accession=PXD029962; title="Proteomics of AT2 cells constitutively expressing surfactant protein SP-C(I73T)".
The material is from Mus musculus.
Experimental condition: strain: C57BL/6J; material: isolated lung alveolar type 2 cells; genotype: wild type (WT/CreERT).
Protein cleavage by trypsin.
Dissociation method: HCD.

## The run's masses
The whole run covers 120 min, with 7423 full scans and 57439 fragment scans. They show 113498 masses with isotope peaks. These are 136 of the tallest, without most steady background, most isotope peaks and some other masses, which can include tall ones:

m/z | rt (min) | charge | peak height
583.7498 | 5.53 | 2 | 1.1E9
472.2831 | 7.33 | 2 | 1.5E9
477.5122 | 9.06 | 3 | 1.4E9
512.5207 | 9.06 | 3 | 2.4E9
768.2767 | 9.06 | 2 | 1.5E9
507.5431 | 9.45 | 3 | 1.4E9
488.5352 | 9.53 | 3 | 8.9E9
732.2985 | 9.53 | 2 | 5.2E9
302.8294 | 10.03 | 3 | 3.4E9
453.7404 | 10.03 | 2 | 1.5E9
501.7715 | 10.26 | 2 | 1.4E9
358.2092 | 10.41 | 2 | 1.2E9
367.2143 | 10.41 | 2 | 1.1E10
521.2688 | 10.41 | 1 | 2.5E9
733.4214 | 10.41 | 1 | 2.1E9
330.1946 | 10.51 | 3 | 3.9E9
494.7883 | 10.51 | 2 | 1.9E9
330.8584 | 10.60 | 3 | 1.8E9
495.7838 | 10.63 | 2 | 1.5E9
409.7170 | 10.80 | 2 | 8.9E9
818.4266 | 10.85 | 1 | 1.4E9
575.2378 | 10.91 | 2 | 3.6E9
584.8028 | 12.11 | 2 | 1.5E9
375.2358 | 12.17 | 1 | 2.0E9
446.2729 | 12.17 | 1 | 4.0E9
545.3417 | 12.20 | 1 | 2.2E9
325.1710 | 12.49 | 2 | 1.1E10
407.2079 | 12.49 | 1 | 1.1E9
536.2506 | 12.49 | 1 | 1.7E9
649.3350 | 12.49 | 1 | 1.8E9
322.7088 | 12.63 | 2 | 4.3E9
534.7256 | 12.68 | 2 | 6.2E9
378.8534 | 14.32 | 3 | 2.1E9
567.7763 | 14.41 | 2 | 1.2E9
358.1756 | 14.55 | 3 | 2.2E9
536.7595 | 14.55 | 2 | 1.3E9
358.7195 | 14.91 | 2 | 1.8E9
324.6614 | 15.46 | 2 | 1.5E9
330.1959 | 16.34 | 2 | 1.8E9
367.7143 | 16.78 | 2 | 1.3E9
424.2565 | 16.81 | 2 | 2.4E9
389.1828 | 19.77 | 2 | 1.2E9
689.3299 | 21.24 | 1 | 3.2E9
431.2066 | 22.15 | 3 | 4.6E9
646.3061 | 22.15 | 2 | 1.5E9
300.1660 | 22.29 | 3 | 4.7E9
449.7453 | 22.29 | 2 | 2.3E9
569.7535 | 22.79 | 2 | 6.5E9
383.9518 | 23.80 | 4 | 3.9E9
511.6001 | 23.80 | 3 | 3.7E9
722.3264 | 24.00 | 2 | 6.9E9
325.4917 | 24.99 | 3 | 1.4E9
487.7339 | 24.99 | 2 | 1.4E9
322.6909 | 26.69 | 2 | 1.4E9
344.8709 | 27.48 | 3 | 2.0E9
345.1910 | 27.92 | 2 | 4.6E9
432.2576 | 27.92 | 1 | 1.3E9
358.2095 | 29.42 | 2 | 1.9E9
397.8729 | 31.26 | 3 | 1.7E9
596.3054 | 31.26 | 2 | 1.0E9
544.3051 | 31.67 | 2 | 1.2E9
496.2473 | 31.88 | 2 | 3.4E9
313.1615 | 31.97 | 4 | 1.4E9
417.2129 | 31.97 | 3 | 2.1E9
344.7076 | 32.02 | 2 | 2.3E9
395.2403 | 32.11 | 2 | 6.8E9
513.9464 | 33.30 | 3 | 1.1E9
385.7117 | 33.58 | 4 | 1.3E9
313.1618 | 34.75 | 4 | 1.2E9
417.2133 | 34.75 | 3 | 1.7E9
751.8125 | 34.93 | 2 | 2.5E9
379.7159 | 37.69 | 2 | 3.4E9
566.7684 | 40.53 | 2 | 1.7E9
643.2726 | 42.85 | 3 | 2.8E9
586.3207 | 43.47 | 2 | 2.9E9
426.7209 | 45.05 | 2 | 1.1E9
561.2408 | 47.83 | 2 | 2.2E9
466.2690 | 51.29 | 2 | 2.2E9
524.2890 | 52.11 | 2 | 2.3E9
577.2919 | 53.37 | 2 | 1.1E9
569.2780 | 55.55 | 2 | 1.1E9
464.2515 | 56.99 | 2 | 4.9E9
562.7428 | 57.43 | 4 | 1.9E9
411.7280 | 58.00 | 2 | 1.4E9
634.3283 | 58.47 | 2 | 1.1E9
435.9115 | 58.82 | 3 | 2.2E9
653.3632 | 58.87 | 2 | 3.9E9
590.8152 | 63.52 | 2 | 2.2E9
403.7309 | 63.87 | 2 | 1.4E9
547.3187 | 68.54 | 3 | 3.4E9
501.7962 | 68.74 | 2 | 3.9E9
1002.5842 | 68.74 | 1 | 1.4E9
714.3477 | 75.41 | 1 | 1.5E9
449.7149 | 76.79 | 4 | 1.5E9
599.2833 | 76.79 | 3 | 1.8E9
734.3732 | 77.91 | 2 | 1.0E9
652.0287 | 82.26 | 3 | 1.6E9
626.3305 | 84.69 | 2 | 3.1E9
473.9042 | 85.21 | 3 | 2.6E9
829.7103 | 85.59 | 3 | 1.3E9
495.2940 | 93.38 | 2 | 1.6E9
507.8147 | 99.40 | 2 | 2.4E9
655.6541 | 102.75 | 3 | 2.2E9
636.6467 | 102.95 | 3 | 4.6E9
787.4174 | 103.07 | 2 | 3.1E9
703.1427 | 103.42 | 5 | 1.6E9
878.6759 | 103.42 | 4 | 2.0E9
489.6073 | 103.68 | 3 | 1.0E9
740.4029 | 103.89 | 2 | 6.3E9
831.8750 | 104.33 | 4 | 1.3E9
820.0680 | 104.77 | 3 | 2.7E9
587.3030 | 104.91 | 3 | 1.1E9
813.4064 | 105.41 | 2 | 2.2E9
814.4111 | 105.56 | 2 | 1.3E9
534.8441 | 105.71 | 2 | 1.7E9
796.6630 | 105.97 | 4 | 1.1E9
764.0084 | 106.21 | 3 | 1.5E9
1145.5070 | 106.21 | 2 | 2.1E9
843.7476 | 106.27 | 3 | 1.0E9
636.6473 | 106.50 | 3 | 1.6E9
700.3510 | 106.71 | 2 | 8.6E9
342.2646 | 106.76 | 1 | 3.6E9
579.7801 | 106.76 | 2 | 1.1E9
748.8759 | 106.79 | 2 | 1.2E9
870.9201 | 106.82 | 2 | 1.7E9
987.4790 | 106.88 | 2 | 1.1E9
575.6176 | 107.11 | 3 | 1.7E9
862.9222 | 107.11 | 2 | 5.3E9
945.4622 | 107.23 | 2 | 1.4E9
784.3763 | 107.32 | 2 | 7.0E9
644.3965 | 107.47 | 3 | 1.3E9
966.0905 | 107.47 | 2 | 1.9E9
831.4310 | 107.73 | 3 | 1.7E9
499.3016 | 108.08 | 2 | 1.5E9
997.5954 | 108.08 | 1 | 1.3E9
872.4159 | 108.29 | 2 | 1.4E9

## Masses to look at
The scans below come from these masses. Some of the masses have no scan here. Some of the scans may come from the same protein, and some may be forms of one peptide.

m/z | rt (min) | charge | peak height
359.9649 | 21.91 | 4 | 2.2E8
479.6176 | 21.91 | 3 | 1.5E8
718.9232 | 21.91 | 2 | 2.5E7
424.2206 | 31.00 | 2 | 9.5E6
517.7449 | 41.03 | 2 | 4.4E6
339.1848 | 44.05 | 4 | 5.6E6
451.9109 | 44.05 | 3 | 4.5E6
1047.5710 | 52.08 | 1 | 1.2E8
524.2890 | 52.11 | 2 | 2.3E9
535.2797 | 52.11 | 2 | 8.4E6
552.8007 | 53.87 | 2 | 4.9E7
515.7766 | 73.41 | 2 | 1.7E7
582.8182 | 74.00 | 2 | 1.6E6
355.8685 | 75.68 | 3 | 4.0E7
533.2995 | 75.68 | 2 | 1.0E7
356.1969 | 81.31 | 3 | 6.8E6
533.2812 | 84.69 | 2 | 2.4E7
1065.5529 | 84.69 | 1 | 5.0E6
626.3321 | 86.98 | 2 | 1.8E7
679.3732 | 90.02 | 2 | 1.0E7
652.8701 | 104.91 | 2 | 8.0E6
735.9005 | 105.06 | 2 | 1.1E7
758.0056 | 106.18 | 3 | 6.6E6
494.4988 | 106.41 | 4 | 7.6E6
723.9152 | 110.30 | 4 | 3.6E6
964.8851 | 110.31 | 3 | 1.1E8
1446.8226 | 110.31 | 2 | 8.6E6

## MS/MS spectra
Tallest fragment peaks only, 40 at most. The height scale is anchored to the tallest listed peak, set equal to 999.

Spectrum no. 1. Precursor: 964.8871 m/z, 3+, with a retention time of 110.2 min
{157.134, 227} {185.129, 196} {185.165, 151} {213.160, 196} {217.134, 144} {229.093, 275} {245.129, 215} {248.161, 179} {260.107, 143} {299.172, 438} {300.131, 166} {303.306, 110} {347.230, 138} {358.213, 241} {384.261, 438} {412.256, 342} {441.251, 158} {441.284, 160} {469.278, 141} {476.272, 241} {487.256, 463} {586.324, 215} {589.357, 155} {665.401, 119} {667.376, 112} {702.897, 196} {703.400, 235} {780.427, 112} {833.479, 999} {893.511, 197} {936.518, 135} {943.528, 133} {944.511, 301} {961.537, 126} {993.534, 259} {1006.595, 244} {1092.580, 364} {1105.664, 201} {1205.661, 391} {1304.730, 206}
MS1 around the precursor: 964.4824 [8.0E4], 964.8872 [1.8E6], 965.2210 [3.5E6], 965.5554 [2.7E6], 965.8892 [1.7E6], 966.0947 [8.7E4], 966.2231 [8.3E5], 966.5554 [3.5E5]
Suggested sequence: ALGGIGPVDLLVNNAALVIMQPFLEVTK (99%)
Source protein: Carbonyl reductase [NADPH] 2 (Cbr2, P08074)
Peaks accounted for: 248.161 y(2), 347.230 y(3), 476.272 y(4), 589.357 y(5), 833.479 y(7), 961.537 y(8), 1092.580 y(9), 1205.661 y(10), 1304.730 y(11), 185.129 b(2), 299.172 b(4), 412.256 b(5), 469.278 b(6), 665.401 b(8), 780.427 b(9), 893.511 b(10), 1006.595 b(11), 1105.664 b(12), 943.528 y(8)-H2O, 944.511 y(8)-NH3, 157.134 a(2), 384.261 a(5), 441.284 a(6), 185.165 int LV-CO, 213.160 int LV, 217.134 int PF-CO, 229.093 int NN, 245.129 int PF, 260.107 int MQ, 300.131 int NNA, 358.213 int PFL, 487.256 int PFLE, 586.324 int PFLEV

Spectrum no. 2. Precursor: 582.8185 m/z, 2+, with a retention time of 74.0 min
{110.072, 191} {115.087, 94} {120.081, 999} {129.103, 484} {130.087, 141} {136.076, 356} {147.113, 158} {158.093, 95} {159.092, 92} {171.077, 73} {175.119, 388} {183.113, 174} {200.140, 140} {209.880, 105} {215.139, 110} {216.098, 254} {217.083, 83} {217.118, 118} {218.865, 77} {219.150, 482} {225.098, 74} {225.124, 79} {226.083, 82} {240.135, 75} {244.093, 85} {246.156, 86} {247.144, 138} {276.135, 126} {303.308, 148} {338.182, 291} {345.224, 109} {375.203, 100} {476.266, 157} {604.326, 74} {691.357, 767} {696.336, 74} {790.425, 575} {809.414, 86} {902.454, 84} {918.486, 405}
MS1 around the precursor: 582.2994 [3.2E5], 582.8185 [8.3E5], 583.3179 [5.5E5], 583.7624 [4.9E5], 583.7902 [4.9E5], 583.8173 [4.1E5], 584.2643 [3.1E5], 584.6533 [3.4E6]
Suggested sequence: VFQVSQMVAR (99%)
Source protein: Carbonyl reductase [NADPH] 2 (Cbr2, P08074)
Peaks accounted for: 175.119 y(1), 246.156 y(2), 345.224 y(3), 476.266 y(4), 604.326 y(5), 691.357 y(6), 790.425 y(7), 918.486 y(8), 247.144 b(2), 375.203 b(3), 158.093 y(1)-NH3, 902.454 b(8)-NH3, 219.150 a(2), 216.098 int SQ, 276.135 int FQ, 120.081 F immonium

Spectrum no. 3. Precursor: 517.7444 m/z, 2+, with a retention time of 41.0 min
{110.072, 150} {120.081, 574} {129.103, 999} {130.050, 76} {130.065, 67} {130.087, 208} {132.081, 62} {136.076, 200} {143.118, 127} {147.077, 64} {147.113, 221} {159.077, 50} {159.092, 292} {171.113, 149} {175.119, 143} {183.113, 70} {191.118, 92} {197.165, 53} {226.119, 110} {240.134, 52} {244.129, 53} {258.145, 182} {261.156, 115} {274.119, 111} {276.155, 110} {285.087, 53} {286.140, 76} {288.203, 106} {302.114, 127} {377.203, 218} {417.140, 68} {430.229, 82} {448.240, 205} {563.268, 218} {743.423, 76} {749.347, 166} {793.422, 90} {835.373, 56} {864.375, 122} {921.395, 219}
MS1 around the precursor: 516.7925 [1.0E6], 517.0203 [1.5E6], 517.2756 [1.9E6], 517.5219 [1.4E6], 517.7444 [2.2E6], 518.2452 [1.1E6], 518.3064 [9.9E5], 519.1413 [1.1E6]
Suggested sequence: LGDWDATEK (99%)
Source protein: Carbonyl reductase [NADPH] 2 (Cbr2, P08074)
Peaks accounted for: 147.113 y(1), 276.155 y(2), 377.203 y(3), 448.240 y(4), 563.268 y(5), 749.347 y(6), 864.375 y(7), 921.395 y(8), 171.113 b(2), 286.140 b(3), 129.103 y(1)-H2O, 130.087 y(1)-NH3, 430.229 y(4)-H2O, 143.118 a(2), 258.145 a(3), 274.119 int DW-CO, 302.114 int DW, 417.140 int DWD, 159.092 W immonium

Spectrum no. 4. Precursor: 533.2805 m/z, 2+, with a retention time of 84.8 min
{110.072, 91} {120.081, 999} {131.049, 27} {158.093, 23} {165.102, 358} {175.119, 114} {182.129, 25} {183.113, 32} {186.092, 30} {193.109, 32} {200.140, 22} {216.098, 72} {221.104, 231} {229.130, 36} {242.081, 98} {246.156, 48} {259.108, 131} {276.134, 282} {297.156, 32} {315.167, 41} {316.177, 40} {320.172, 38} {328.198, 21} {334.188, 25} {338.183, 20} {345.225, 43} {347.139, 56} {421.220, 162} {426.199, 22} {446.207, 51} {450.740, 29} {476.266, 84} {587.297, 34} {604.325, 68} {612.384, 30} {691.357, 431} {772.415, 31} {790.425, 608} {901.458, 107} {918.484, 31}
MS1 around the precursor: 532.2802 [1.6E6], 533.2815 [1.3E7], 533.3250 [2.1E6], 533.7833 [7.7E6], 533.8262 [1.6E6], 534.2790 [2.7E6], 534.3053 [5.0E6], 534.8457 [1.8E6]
Compared with scan 2, this peptide measures about 99.08 Da lighter. Shared peaks include scan 2's y(1), y(2), y(3), y(4), y(5), y(6), y(7) and y(8). Moved by the same mass: scan 2's b(3) to 276.134 (b(2) here).
Suggested sequence: FQVSQMVAR (99%)
Source protein: Carbonyl reductase [NADPH] 2 (Cbr2, P08074)
Peaks accounted for: 175.119 y(1), 246.156 y(2), 345.225 y(3), 476.266 y(4), 604.325 y(5), 691.357 y(6), 790.425 y(7), 918.484 y(8), 276.134 b(2), 158.093 y(1)-NH3, 229.130 y(2)-NH3, 328.198 y(3)-NH3, 587.297 y(5)-NH3, 772.415 y(7)-H2O, 901.458 y(8)-NH3, 450.740 y(8)-H2O^2, 259.108 b(2)-NH3, 216.098 int SQ, 297.156 int QVS-H2O, 315.167 int QVS, 347.139 int SQM, 446.207 int VSQM, 120.081 F immonium

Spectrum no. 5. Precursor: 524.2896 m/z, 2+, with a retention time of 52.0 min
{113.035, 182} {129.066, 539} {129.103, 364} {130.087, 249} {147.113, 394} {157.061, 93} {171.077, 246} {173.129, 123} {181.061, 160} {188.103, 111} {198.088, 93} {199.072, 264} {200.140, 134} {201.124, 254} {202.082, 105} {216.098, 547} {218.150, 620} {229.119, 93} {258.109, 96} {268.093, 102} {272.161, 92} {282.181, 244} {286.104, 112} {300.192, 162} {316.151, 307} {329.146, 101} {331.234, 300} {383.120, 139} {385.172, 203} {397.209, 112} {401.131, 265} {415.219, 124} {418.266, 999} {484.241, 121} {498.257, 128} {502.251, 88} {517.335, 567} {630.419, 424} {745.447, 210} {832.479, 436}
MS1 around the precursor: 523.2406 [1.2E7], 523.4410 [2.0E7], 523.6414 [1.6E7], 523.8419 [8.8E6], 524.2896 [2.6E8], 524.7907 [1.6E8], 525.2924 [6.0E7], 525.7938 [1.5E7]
Suggested sequence: TNSDLVSLAK (99%)
Source protein: Carbonyl reductase [NADPH] 2 (Cbr2, P08074)
Peaks accounted for: 147.113 y(1), 218.150 y(2), 331.234 y(3), 418.266 y(4), 517.335 y(5), 630.419 y(6), 745.447 y(7), 832.479 y(8), 216.098 b(2), 129.103 y(1)-H2O, 130.087 y(1)-NH3, 200.140 y(2)-H2O, 201.124 y(2)-NH3, 198.088 b(2)-H2O, 199.072 b(2)-NH3, 286.104 b(3)-NH3, 401.131 b(4)-NH3, 188.103 a(2), 202.082 int NS, 229.119 int DL, 272.161 int SLA, 282.181 int LVS-H2O, 300.192 int LVS, 316.151 int SDL, 415.219 int SDLV

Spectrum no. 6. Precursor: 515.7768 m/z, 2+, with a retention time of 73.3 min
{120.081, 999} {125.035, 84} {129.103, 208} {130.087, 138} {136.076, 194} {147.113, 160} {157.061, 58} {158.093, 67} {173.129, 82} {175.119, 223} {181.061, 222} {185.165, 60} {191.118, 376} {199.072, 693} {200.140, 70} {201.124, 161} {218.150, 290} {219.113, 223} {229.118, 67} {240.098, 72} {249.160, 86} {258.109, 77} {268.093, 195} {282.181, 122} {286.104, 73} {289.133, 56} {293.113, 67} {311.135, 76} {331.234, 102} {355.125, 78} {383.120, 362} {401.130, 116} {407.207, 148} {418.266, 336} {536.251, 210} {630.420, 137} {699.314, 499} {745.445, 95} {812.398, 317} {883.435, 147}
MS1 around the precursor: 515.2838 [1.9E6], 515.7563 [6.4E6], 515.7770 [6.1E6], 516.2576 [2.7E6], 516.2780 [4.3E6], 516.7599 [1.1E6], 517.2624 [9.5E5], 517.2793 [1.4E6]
Against scan 5, the neutral mass is about 17.03 Da lighter. Shared peaks include that scan's y(1), y(2), y(3), y(4), y(6) and y(7). Moved by the same mass: scan 5's b(2) to 199.072.
Suggested sequence: TN[Ammonia-loss]SDLVSLAK (75%) / none of these (25%)
Source protein: Carbonyl reductase [NADPH] 2 (Cbr2, P08074), if the peptide is right
Peaks accounted for: 147.113 y(1), 218.150 y(2), 331.234 y(3), 418.266 y(4), 630.420 y(6), 745.445 y(7), 199.072 b(2), 286.104 b(3), 401.130 b(4), 129.103 y(1)-H2O, 130.087 y(1)-NH3, 200.140 y(2)-H2O, 201.124 y(2)-NH3, 181.061 b(2)-H2O, 268.093 b(3)-H2O, 383.120 b(4)-H2O, 258.109 a(3), 229.118 int DL

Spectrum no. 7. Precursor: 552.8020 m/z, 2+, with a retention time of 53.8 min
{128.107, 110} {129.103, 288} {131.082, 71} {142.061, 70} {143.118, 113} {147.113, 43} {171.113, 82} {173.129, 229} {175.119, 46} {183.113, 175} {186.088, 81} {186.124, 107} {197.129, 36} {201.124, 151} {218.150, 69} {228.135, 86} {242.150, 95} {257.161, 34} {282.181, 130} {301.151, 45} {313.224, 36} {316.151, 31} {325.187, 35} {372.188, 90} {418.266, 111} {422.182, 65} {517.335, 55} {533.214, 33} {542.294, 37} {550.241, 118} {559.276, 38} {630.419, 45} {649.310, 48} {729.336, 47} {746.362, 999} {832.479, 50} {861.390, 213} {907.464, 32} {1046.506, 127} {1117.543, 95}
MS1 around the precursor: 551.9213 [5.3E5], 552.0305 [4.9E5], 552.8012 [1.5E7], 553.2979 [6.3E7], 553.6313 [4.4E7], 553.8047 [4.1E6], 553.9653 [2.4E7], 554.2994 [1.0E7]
Suggested sequence: [Carbamidomethyl]-TNSDLVSLAK (40%) / none of these (60%)
Source protein: Carbonyl reductase [NADPH] 2 (Cbr2, P08074), if the peptide is right
Peaks accounted for: 147.113 y(1), 218.150 y(2), 418.266 y(4), 517.335 y(5), 630.419 y(6), 832.479 y(8), 129.103 y(1)-H2O, 201.124 y(2)-NH3, 313.224 y(3)-H2O, 131.082 a(1)

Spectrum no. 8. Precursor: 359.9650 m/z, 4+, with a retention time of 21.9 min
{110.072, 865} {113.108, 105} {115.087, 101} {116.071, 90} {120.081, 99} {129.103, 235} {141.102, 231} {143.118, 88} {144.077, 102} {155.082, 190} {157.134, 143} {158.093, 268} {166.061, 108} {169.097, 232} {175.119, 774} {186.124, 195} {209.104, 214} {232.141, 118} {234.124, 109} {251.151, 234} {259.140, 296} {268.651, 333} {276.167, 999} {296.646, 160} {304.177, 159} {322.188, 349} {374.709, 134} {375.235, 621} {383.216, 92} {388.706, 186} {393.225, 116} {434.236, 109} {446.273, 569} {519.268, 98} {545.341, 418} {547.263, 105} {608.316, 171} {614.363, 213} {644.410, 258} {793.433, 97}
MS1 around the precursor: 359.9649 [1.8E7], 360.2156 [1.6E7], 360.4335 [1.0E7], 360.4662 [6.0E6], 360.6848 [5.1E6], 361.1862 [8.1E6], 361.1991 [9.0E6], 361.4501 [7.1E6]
Suggested sequence: ALHASGAK[Carbamidomethyl]VVAVTR (90%)
Source protein: Carbonyl reductase [NADPH] 2 (Cbr2, P08074)
Peaks accounted for: 175.119 y(1), 276.167 y(2), 375.235 y(3), 446.273 y(4), 545.341 y(5), 644.410 y(6), 322.188 b(3), 393.225 b(4), 608.316 b(7), 793.433 b(8), 158.093 y(1)-NH3, 259.140 y(2)-NH3, 304.177 b(3)-H2O, 519.268 b(6)-H2O, 388.706 b(8)-NH3^2, 157.134 a(2), 209.104 int HA, 251.151 int LH, 110.072 H immonium

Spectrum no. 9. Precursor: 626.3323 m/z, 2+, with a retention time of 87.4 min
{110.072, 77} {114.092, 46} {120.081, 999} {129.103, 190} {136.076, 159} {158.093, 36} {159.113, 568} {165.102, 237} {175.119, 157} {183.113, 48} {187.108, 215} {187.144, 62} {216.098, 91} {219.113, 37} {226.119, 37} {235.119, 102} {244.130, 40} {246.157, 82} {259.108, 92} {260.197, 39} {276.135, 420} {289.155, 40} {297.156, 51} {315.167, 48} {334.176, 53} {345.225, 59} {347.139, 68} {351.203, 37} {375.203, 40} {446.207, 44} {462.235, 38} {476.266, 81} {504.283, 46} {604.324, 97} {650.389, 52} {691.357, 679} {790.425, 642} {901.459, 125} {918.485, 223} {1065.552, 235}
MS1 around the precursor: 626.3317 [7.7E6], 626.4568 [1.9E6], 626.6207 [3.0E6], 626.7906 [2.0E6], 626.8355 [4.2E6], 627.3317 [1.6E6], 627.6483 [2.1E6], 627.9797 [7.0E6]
Compared with scan 2, this peptide measures about 87.03 Da heavier. Recurring here: scan 2's y(1), y(2), y(3), y(4), y(5), y(6), y(7) and y(8). Moved by the same mass: scan 2's b(2) to 334.176 (b(3) here), b(3) to 462.235 (b(4) here).
Suggested sequence: SVFQVSQMVAR (99%)
Source protein: Carbonyl reductase [NADPH] 2 (Cbr2, P08074)
Peaks accounted for: 175.119 y(1), 246.157 y(2), 345.225 y(3), 476.266 y(4), 604.324 y(5), 691.357 y(6), 790.425 y(7), 918.485 y(8), 1065.552 y(9), 187.108 b(2), 334.176 b(3), 462.235 b(4), 158.093 y(1)-NH3, 901.459 y(8)-NH3, 159.113 a(2), 216.098 int SQ, 276.135 int FQ, 297.156 int QVS-H2O, 315.167 int QVS, 347.139 int SQM, 375.203 int VFQ, 446.207 int VSQM, 120.081 F immonium

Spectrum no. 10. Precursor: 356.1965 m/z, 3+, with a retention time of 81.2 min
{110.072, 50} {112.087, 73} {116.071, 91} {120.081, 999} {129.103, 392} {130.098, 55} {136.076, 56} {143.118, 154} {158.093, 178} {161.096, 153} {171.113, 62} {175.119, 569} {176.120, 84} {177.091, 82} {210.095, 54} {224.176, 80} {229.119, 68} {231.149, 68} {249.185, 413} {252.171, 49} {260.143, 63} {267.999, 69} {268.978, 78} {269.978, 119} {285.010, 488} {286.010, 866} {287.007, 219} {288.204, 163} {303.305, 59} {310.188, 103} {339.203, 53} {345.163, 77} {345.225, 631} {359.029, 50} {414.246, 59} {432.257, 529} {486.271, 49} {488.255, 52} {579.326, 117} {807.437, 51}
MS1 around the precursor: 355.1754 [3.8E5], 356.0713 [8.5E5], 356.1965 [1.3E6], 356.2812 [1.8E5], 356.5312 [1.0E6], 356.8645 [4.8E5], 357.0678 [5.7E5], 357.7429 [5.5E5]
Suggested sequence: MKLN[Deamidated]FSGLR (95%)
Source protein: Carbonyl reductase [NADPH] 2 (Cbr2, P08074)
Peaks accounted for: 175.119 y(1), 288.204 y(2), 345.225 y(3), 432.257 y(4), 579.326 y(5), 807.437 y(7), 260.143 b(2), 488.255 b(4), 158.093 y(1)-NH3, 414.246 y(4)-H2O, 143.118 int GL-CO, 171.113 int GL, 229.119 int LN[Deamidated], 112.087 R-NH3 immonium, 120.081 F immonium

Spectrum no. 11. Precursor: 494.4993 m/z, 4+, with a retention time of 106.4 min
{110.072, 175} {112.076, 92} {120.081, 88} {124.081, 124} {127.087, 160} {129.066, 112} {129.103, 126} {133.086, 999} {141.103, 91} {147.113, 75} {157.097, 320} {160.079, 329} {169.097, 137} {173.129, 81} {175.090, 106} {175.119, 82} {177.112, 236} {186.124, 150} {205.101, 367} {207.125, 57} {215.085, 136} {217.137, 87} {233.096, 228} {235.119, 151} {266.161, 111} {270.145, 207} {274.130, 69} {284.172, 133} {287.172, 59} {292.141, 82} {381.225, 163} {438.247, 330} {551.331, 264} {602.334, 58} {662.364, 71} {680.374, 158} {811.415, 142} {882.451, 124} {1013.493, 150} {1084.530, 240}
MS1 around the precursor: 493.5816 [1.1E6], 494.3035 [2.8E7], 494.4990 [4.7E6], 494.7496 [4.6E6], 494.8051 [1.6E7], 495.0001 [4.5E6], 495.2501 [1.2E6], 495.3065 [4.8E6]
Suggested sequence: GAMTMLTK[Carbamidomethyl]AMAMELGPHK (55%) / [Carbamidomethyl]-GAMTMLTKAMAMELGPHK (5%) / none of these (40%)
Localization is not certain.
Source protein: Carbonyl reductase [NADPH] 2 (Cbr2, P08074), if the peptide is right
Fragments explained for the first candidate: 147.113 y(1), 284.172 y(2), 381.225 y(3), 438.247 y(4), 551.331 y(5), 680.374 y(6), 811.415 y(7), 882.451 y(8), 1013.493 y(9), 1084.530 y(10), 129.066 b(2), 129.103 y(1)-H2O, 266.161 y(2)-H2O, 662.364 y(6)-H2O, 292.141 int GPH, 110.072 H immonium

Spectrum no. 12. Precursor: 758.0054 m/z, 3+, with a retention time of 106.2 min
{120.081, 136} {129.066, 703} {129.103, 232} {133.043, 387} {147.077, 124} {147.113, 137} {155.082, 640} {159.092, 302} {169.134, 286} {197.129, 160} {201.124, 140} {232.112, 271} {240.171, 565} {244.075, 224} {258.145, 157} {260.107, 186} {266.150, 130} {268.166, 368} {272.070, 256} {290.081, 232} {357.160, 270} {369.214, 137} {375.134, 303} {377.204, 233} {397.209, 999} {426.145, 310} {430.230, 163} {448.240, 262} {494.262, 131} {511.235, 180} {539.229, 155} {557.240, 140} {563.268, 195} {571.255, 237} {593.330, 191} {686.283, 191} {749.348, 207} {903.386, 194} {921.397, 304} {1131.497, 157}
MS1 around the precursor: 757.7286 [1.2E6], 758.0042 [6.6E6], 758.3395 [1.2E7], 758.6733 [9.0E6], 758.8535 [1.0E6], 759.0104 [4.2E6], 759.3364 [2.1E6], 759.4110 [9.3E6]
Suggested sequence: no confident match

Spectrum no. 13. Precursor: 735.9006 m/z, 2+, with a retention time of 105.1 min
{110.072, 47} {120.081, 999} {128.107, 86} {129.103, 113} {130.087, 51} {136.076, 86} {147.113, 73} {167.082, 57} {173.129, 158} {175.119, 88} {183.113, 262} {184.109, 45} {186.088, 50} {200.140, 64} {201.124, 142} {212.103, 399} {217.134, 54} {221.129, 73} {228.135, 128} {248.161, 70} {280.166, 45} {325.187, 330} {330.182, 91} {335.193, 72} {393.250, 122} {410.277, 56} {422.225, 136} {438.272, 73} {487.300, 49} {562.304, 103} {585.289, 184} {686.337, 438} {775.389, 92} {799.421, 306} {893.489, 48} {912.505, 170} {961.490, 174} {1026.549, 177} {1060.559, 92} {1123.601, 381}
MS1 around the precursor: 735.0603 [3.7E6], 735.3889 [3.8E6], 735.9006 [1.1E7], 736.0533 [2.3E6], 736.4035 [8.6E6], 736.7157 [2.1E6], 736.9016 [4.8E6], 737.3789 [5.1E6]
Suggested sequence: VTFPNLITYSSTK (99%)
Source protein: Carbonyl reductase [NADPH] 2 (Cbr2, P08074)
Peaks accounted for: 147.113 y(1), 248.161 y(2), 335.193 y(3), 422.225 y(4), 585.289 y(5), 686.337 y(6), 799.421 y(7), 912.505 y(8), 1026.549 y(9), 1123.601 y(10), 562.304 y(10)^2, 201.124 b(2), 129.103 y(1)-H2O, 130.087 y(1)-NH3, 183.113 b(2)-H2O, 330.182 b(3)-H2O, 173.129 a(2), 184.109 int PN-CO, 200.140 int NL-CO, 212.103 int PN, 228.135 int NL, 325.187 int PNL, 438.272 int PNLI, 120.081 F immonium, 136.076 Y immonium

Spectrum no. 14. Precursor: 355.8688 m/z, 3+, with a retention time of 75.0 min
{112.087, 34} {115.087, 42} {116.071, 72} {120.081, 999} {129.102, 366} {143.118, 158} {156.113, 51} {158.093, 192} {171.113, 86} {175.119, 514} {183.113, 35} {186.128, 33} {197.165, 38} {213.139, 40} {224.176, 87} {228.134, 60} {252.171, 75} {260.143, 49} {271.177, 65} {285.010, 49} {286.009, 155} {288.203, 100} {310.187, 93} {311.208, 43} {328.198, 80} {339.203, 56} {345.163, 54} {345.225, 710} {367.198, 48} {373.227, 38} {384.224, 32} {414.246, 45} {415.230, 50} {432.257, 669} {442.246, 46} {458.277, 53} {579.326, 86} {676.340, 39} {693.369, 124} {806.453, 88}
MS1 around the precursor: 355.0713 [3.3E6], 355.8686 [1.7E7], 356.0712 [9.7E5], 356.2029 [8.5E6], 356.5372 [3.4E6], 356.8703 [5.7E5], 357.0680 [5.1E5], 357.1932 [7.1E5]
Compared with scan 10, the neutral mass is about 0.98 Da lighter. Shared peaks include scan 10's b(2), y(1), y(2), y(3), y(4) and y(5). Moved by the same mass: that scan's y(7) to 806.453.
Suggested sequence: MKLNFSGLR (98%)
Source protein: Carbonyl reductase [NADPH] 2 (Cbr2, P08074)
Peaks accounted for: 175.119 y(1), 288.203 y(2), 345.225 y(3), 432.257 y(4), 579.326 y(5), 693.369 y(6), 806.453 y(7), 260.143 b(2), 373.227 b(3), 158.093 y(1)-NH3, 271.177 y(2)-NH3, 328.198 y(3)-NH3, 414.246 y(4)-H2O, 415.230 y(4)-NH3, 676.340 y(6)-NH3, 143.118 int GL-CO, 171.113 int GL, 228.134 int LN, 112.087 R-NH3 immonium, 120.081 F immonium

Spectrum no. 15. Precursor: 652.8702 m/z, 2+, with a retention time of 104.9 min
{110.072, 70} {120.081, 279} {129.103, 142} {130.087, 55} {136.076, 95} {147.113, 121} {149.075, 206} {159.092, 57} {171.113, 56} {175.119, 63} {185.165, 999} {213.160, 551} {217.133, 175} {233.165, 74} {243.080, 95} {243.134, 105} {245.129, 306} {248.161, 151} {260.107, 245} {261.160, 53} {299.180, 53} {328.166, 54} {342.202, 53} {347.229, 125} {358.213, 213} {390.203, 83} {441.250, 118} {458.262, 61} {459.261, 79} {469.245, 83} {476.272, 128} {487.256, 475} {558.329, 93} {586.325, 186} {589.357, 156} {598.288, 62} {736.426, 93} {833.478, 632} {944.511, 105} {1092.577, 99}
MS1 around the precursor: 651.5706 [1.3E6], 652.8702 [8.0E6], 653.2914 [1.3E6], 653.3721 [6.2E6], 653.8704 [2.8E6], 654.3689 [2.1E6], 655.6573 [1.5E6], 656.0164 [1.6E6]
Compared with scan 1, the neutral mass is about 1587.91 Da lighter. Shared peaks include that scan's y(2), y(3), y(4), y(5), y(7) and y(9).
Suggested sequence: VIMQPFLEVTK (99%)
Source protein: Carbonyl reductase [NADPH] 2 (Cbr2, P08074)
Peaks accounted for: 147.113 y(1), 248.161 y(2), 347.229 y(3), 476.272 y(4), 589.357 y(5), 736.426 y(6), 833.478 y(7), 1092.577 y(9), 213.160 b(2), 129.103 y(1)-H2O, 130.087 y(1)-NH3, 458.262 y(4)-H2O, 944.511 y(8)-NH3, 185.165 a(2), 217.133 int PF-CO, 233.165 int FL-CO, 243.134 int LE, 245.129 int PF, 260.107 int MQ, 261.160 int FL, 342.202 int LEV, 358.213 int PFL, 390.203 int FLE, 487.256 int PFLE, 586.325 int PFLEV, 120.081 F immonium

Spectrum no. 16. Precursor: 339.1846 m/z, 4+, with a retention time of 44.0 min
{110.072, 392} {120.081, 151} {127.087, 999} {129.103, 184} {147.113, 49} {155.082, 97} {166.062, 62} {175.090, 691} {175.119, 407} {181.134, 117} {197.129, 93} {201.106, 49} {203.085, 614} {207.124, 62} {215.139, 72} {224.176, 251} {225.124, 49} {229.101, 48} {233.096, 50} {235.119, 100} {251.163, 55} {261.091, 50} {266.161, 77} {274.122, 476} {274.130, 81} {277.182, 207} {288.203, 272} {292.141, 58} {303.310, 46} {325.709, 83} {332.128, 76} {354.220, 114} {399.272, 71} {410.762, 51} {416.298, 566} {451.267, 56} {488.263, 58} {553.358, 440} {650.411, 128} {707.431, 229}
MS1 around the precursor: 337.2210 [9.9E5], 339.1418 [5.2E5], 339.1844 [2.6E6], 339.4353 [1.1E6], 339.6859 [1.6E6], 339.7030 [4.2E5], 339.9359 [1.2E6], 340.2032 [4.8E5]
Suggested sequence: AMAMELGPHKIR (99%)
Source protein: Carbonyl reductase [NADPH] 2 (Cbr2, P08074)
Peaks accounted for: 175.119 y(1), 288.203 y(2), 416.298 y(3), 553.358 y(4), 277.182 y(4)^2, 650.411 y(5), 325.709 y(5)^2, 707.431 y(6), 354.220 y(6)^2, 410.762 y(7)^2, 203.085 b(2), 274.122 b(3), 399.272 y(3)-NH3, 175.090 a(2), 127.087 int GP-CO, 155.082 int GP, 207.124 int PH-CO, 233.096 int ME-CO, 235.119 int PH, 261.091 int ME, 266.161 int HK, 292.141 int GPH, 332.128 int AME, 110.072 H immonium

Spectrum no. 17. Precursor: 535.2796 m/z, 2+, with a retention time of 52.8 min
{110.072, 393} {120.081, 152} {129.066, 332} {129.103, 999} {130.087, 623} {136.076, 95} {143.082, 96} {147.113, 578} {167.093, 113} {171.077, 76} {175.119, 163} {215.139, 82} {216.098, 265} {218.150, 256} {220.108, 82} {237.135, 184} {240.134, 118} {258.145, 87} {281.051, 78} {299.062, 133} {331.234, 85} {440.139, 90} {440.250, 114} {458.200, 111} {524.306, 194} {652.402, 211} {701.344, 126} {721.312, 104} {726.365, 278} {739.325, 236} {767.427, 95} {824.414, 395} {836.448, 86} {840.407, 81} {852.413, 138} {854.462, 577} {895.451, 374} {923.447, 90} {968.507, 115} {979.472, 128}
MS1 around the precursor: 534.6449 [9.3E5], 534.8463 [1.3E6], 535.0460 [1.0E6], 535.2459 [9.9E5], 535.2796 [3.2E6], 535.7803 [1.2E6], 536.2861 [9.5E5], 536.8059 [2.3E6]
Relative to scan 5, the neutral mass is about 21.98 Da heavier. Recurring here: scan 5's b(2), y(1), y(2) and y(3). Moved by the same mass: that scan's y(7) to 767.427, y(8) to 854.462.
Suggested sequence: TNSDLVSLAK, carrying a sodium ion in place of a proton (+21.982 Da) at an undetermined site (90%)
Source protein: Carbonyl reductase [NADPH] 2 (Cbr2, P08074)
Peaks accounted for: 147.113 y(1), 218.150 y(2), 331.234 y(3), 767.427 y(7), 854.462 y(8), 968.507 y(9), 216.098 b(2), 440.139 b(4), 739.325 b(7), 852.413 b(8), 923.447 b(9), 129.103 y(1)-H2O, 130.087 y(1)-NH3, 836.448 y(8)-H2O, 721.312 b(7)-H2O, 824.414 a(8), 895.451 a(9)

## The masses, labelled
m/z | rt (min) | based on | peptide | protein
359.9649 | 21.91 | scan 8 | ALHASGAK[Carbamidomethyl]VVAVTR | Cbr2
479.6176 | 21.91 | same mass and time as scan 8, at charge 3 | ALHASGAK[Carbamidomethyl]VVAVTR | Cbr2
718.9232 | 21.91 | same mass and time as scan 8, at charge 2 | ALHASGAK[Carbamidomethyl]VVAVTR | Cbr2
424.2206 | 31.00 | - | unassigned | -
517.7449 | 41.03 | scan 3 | LGDWDATEK | Cbr2
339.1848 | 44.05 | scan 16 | AMAMELGPHKIR | Cbr2
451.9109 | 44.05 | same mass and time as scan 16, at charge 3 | AMAMELGPHKIR | Cbr2
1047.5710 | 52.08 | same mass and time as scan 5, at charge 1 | TNSDLVSLAK | Cbr2
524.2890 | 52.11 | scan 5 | TNSDLVSLAK | Cbr2
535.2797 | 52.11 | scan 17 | TNSDLVSLAK plus a sodium ion in place of a proton (+21.982 Da), site not determined | Cbr2
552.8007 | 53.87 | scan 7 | [Carbamidomethyl]-TNSDLVSLAK (only a guess) | Cbr2, if the peptide is right
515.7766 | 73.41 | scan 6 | TN[Ammonia-loss]SDLVSLAK (uncertain) | Cbr2, if the peptide is right
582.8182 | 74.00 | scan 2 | VFQVSQMVAR | Cbr2
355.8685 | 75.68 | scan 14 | MKLNFSGLR | Cbr2
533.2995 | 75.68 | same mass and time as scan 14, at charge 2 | MKLNFSGLR | Cbr2
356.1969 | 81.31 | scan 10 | MKLN[Deamidated]FSGLR | Cbr2
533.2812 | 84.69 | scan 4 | FQVSQMVAR | Cbr2
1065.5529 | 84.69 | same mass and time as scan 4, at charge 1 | FQVSQMVAR | Cbr2
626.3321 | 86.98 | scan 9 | SVFQVSQMVAR | Cbr2
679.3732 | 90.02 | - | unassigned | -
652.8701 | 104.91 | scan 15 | VIMQPFLEVTK | Cbr2
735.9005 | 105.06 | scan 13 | VTFPNLITYSSTK | Cbr2
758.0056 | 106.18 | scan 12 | unassigned | -
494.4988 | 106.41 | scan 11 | GAMTMLTK[Carbamidomethyl]AMAMELGPHK (uncertain) | Cbr2, if the peptide is right
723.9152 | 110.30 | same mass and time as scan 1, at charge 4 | ALGGIGPVDLLVNNAALVIMQPFLEVTK | Cbr2
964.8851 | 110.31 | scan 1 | ALGGIGPVDLLVNNAALVIMQPFLEVTK | Cbr2
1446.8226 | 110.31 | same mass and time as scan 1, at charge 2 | ALGGIGPVDLLVNNAALVIMQPFLEVTK | Cbr2

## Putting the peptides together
- Scans 1, 2, 3, 4, 5, 8, 9, 10, 13, 14, 15, 16 and 17: 11 peptides of Carbonyl reductase [NADPH] 2 (Cbr2, P08074). These scans cover residues 1-9, 26-49, 61-97, 110-120, 141-153 and 162-173 of its 244 residues. Scans 6, 7 and 11 may belong here too.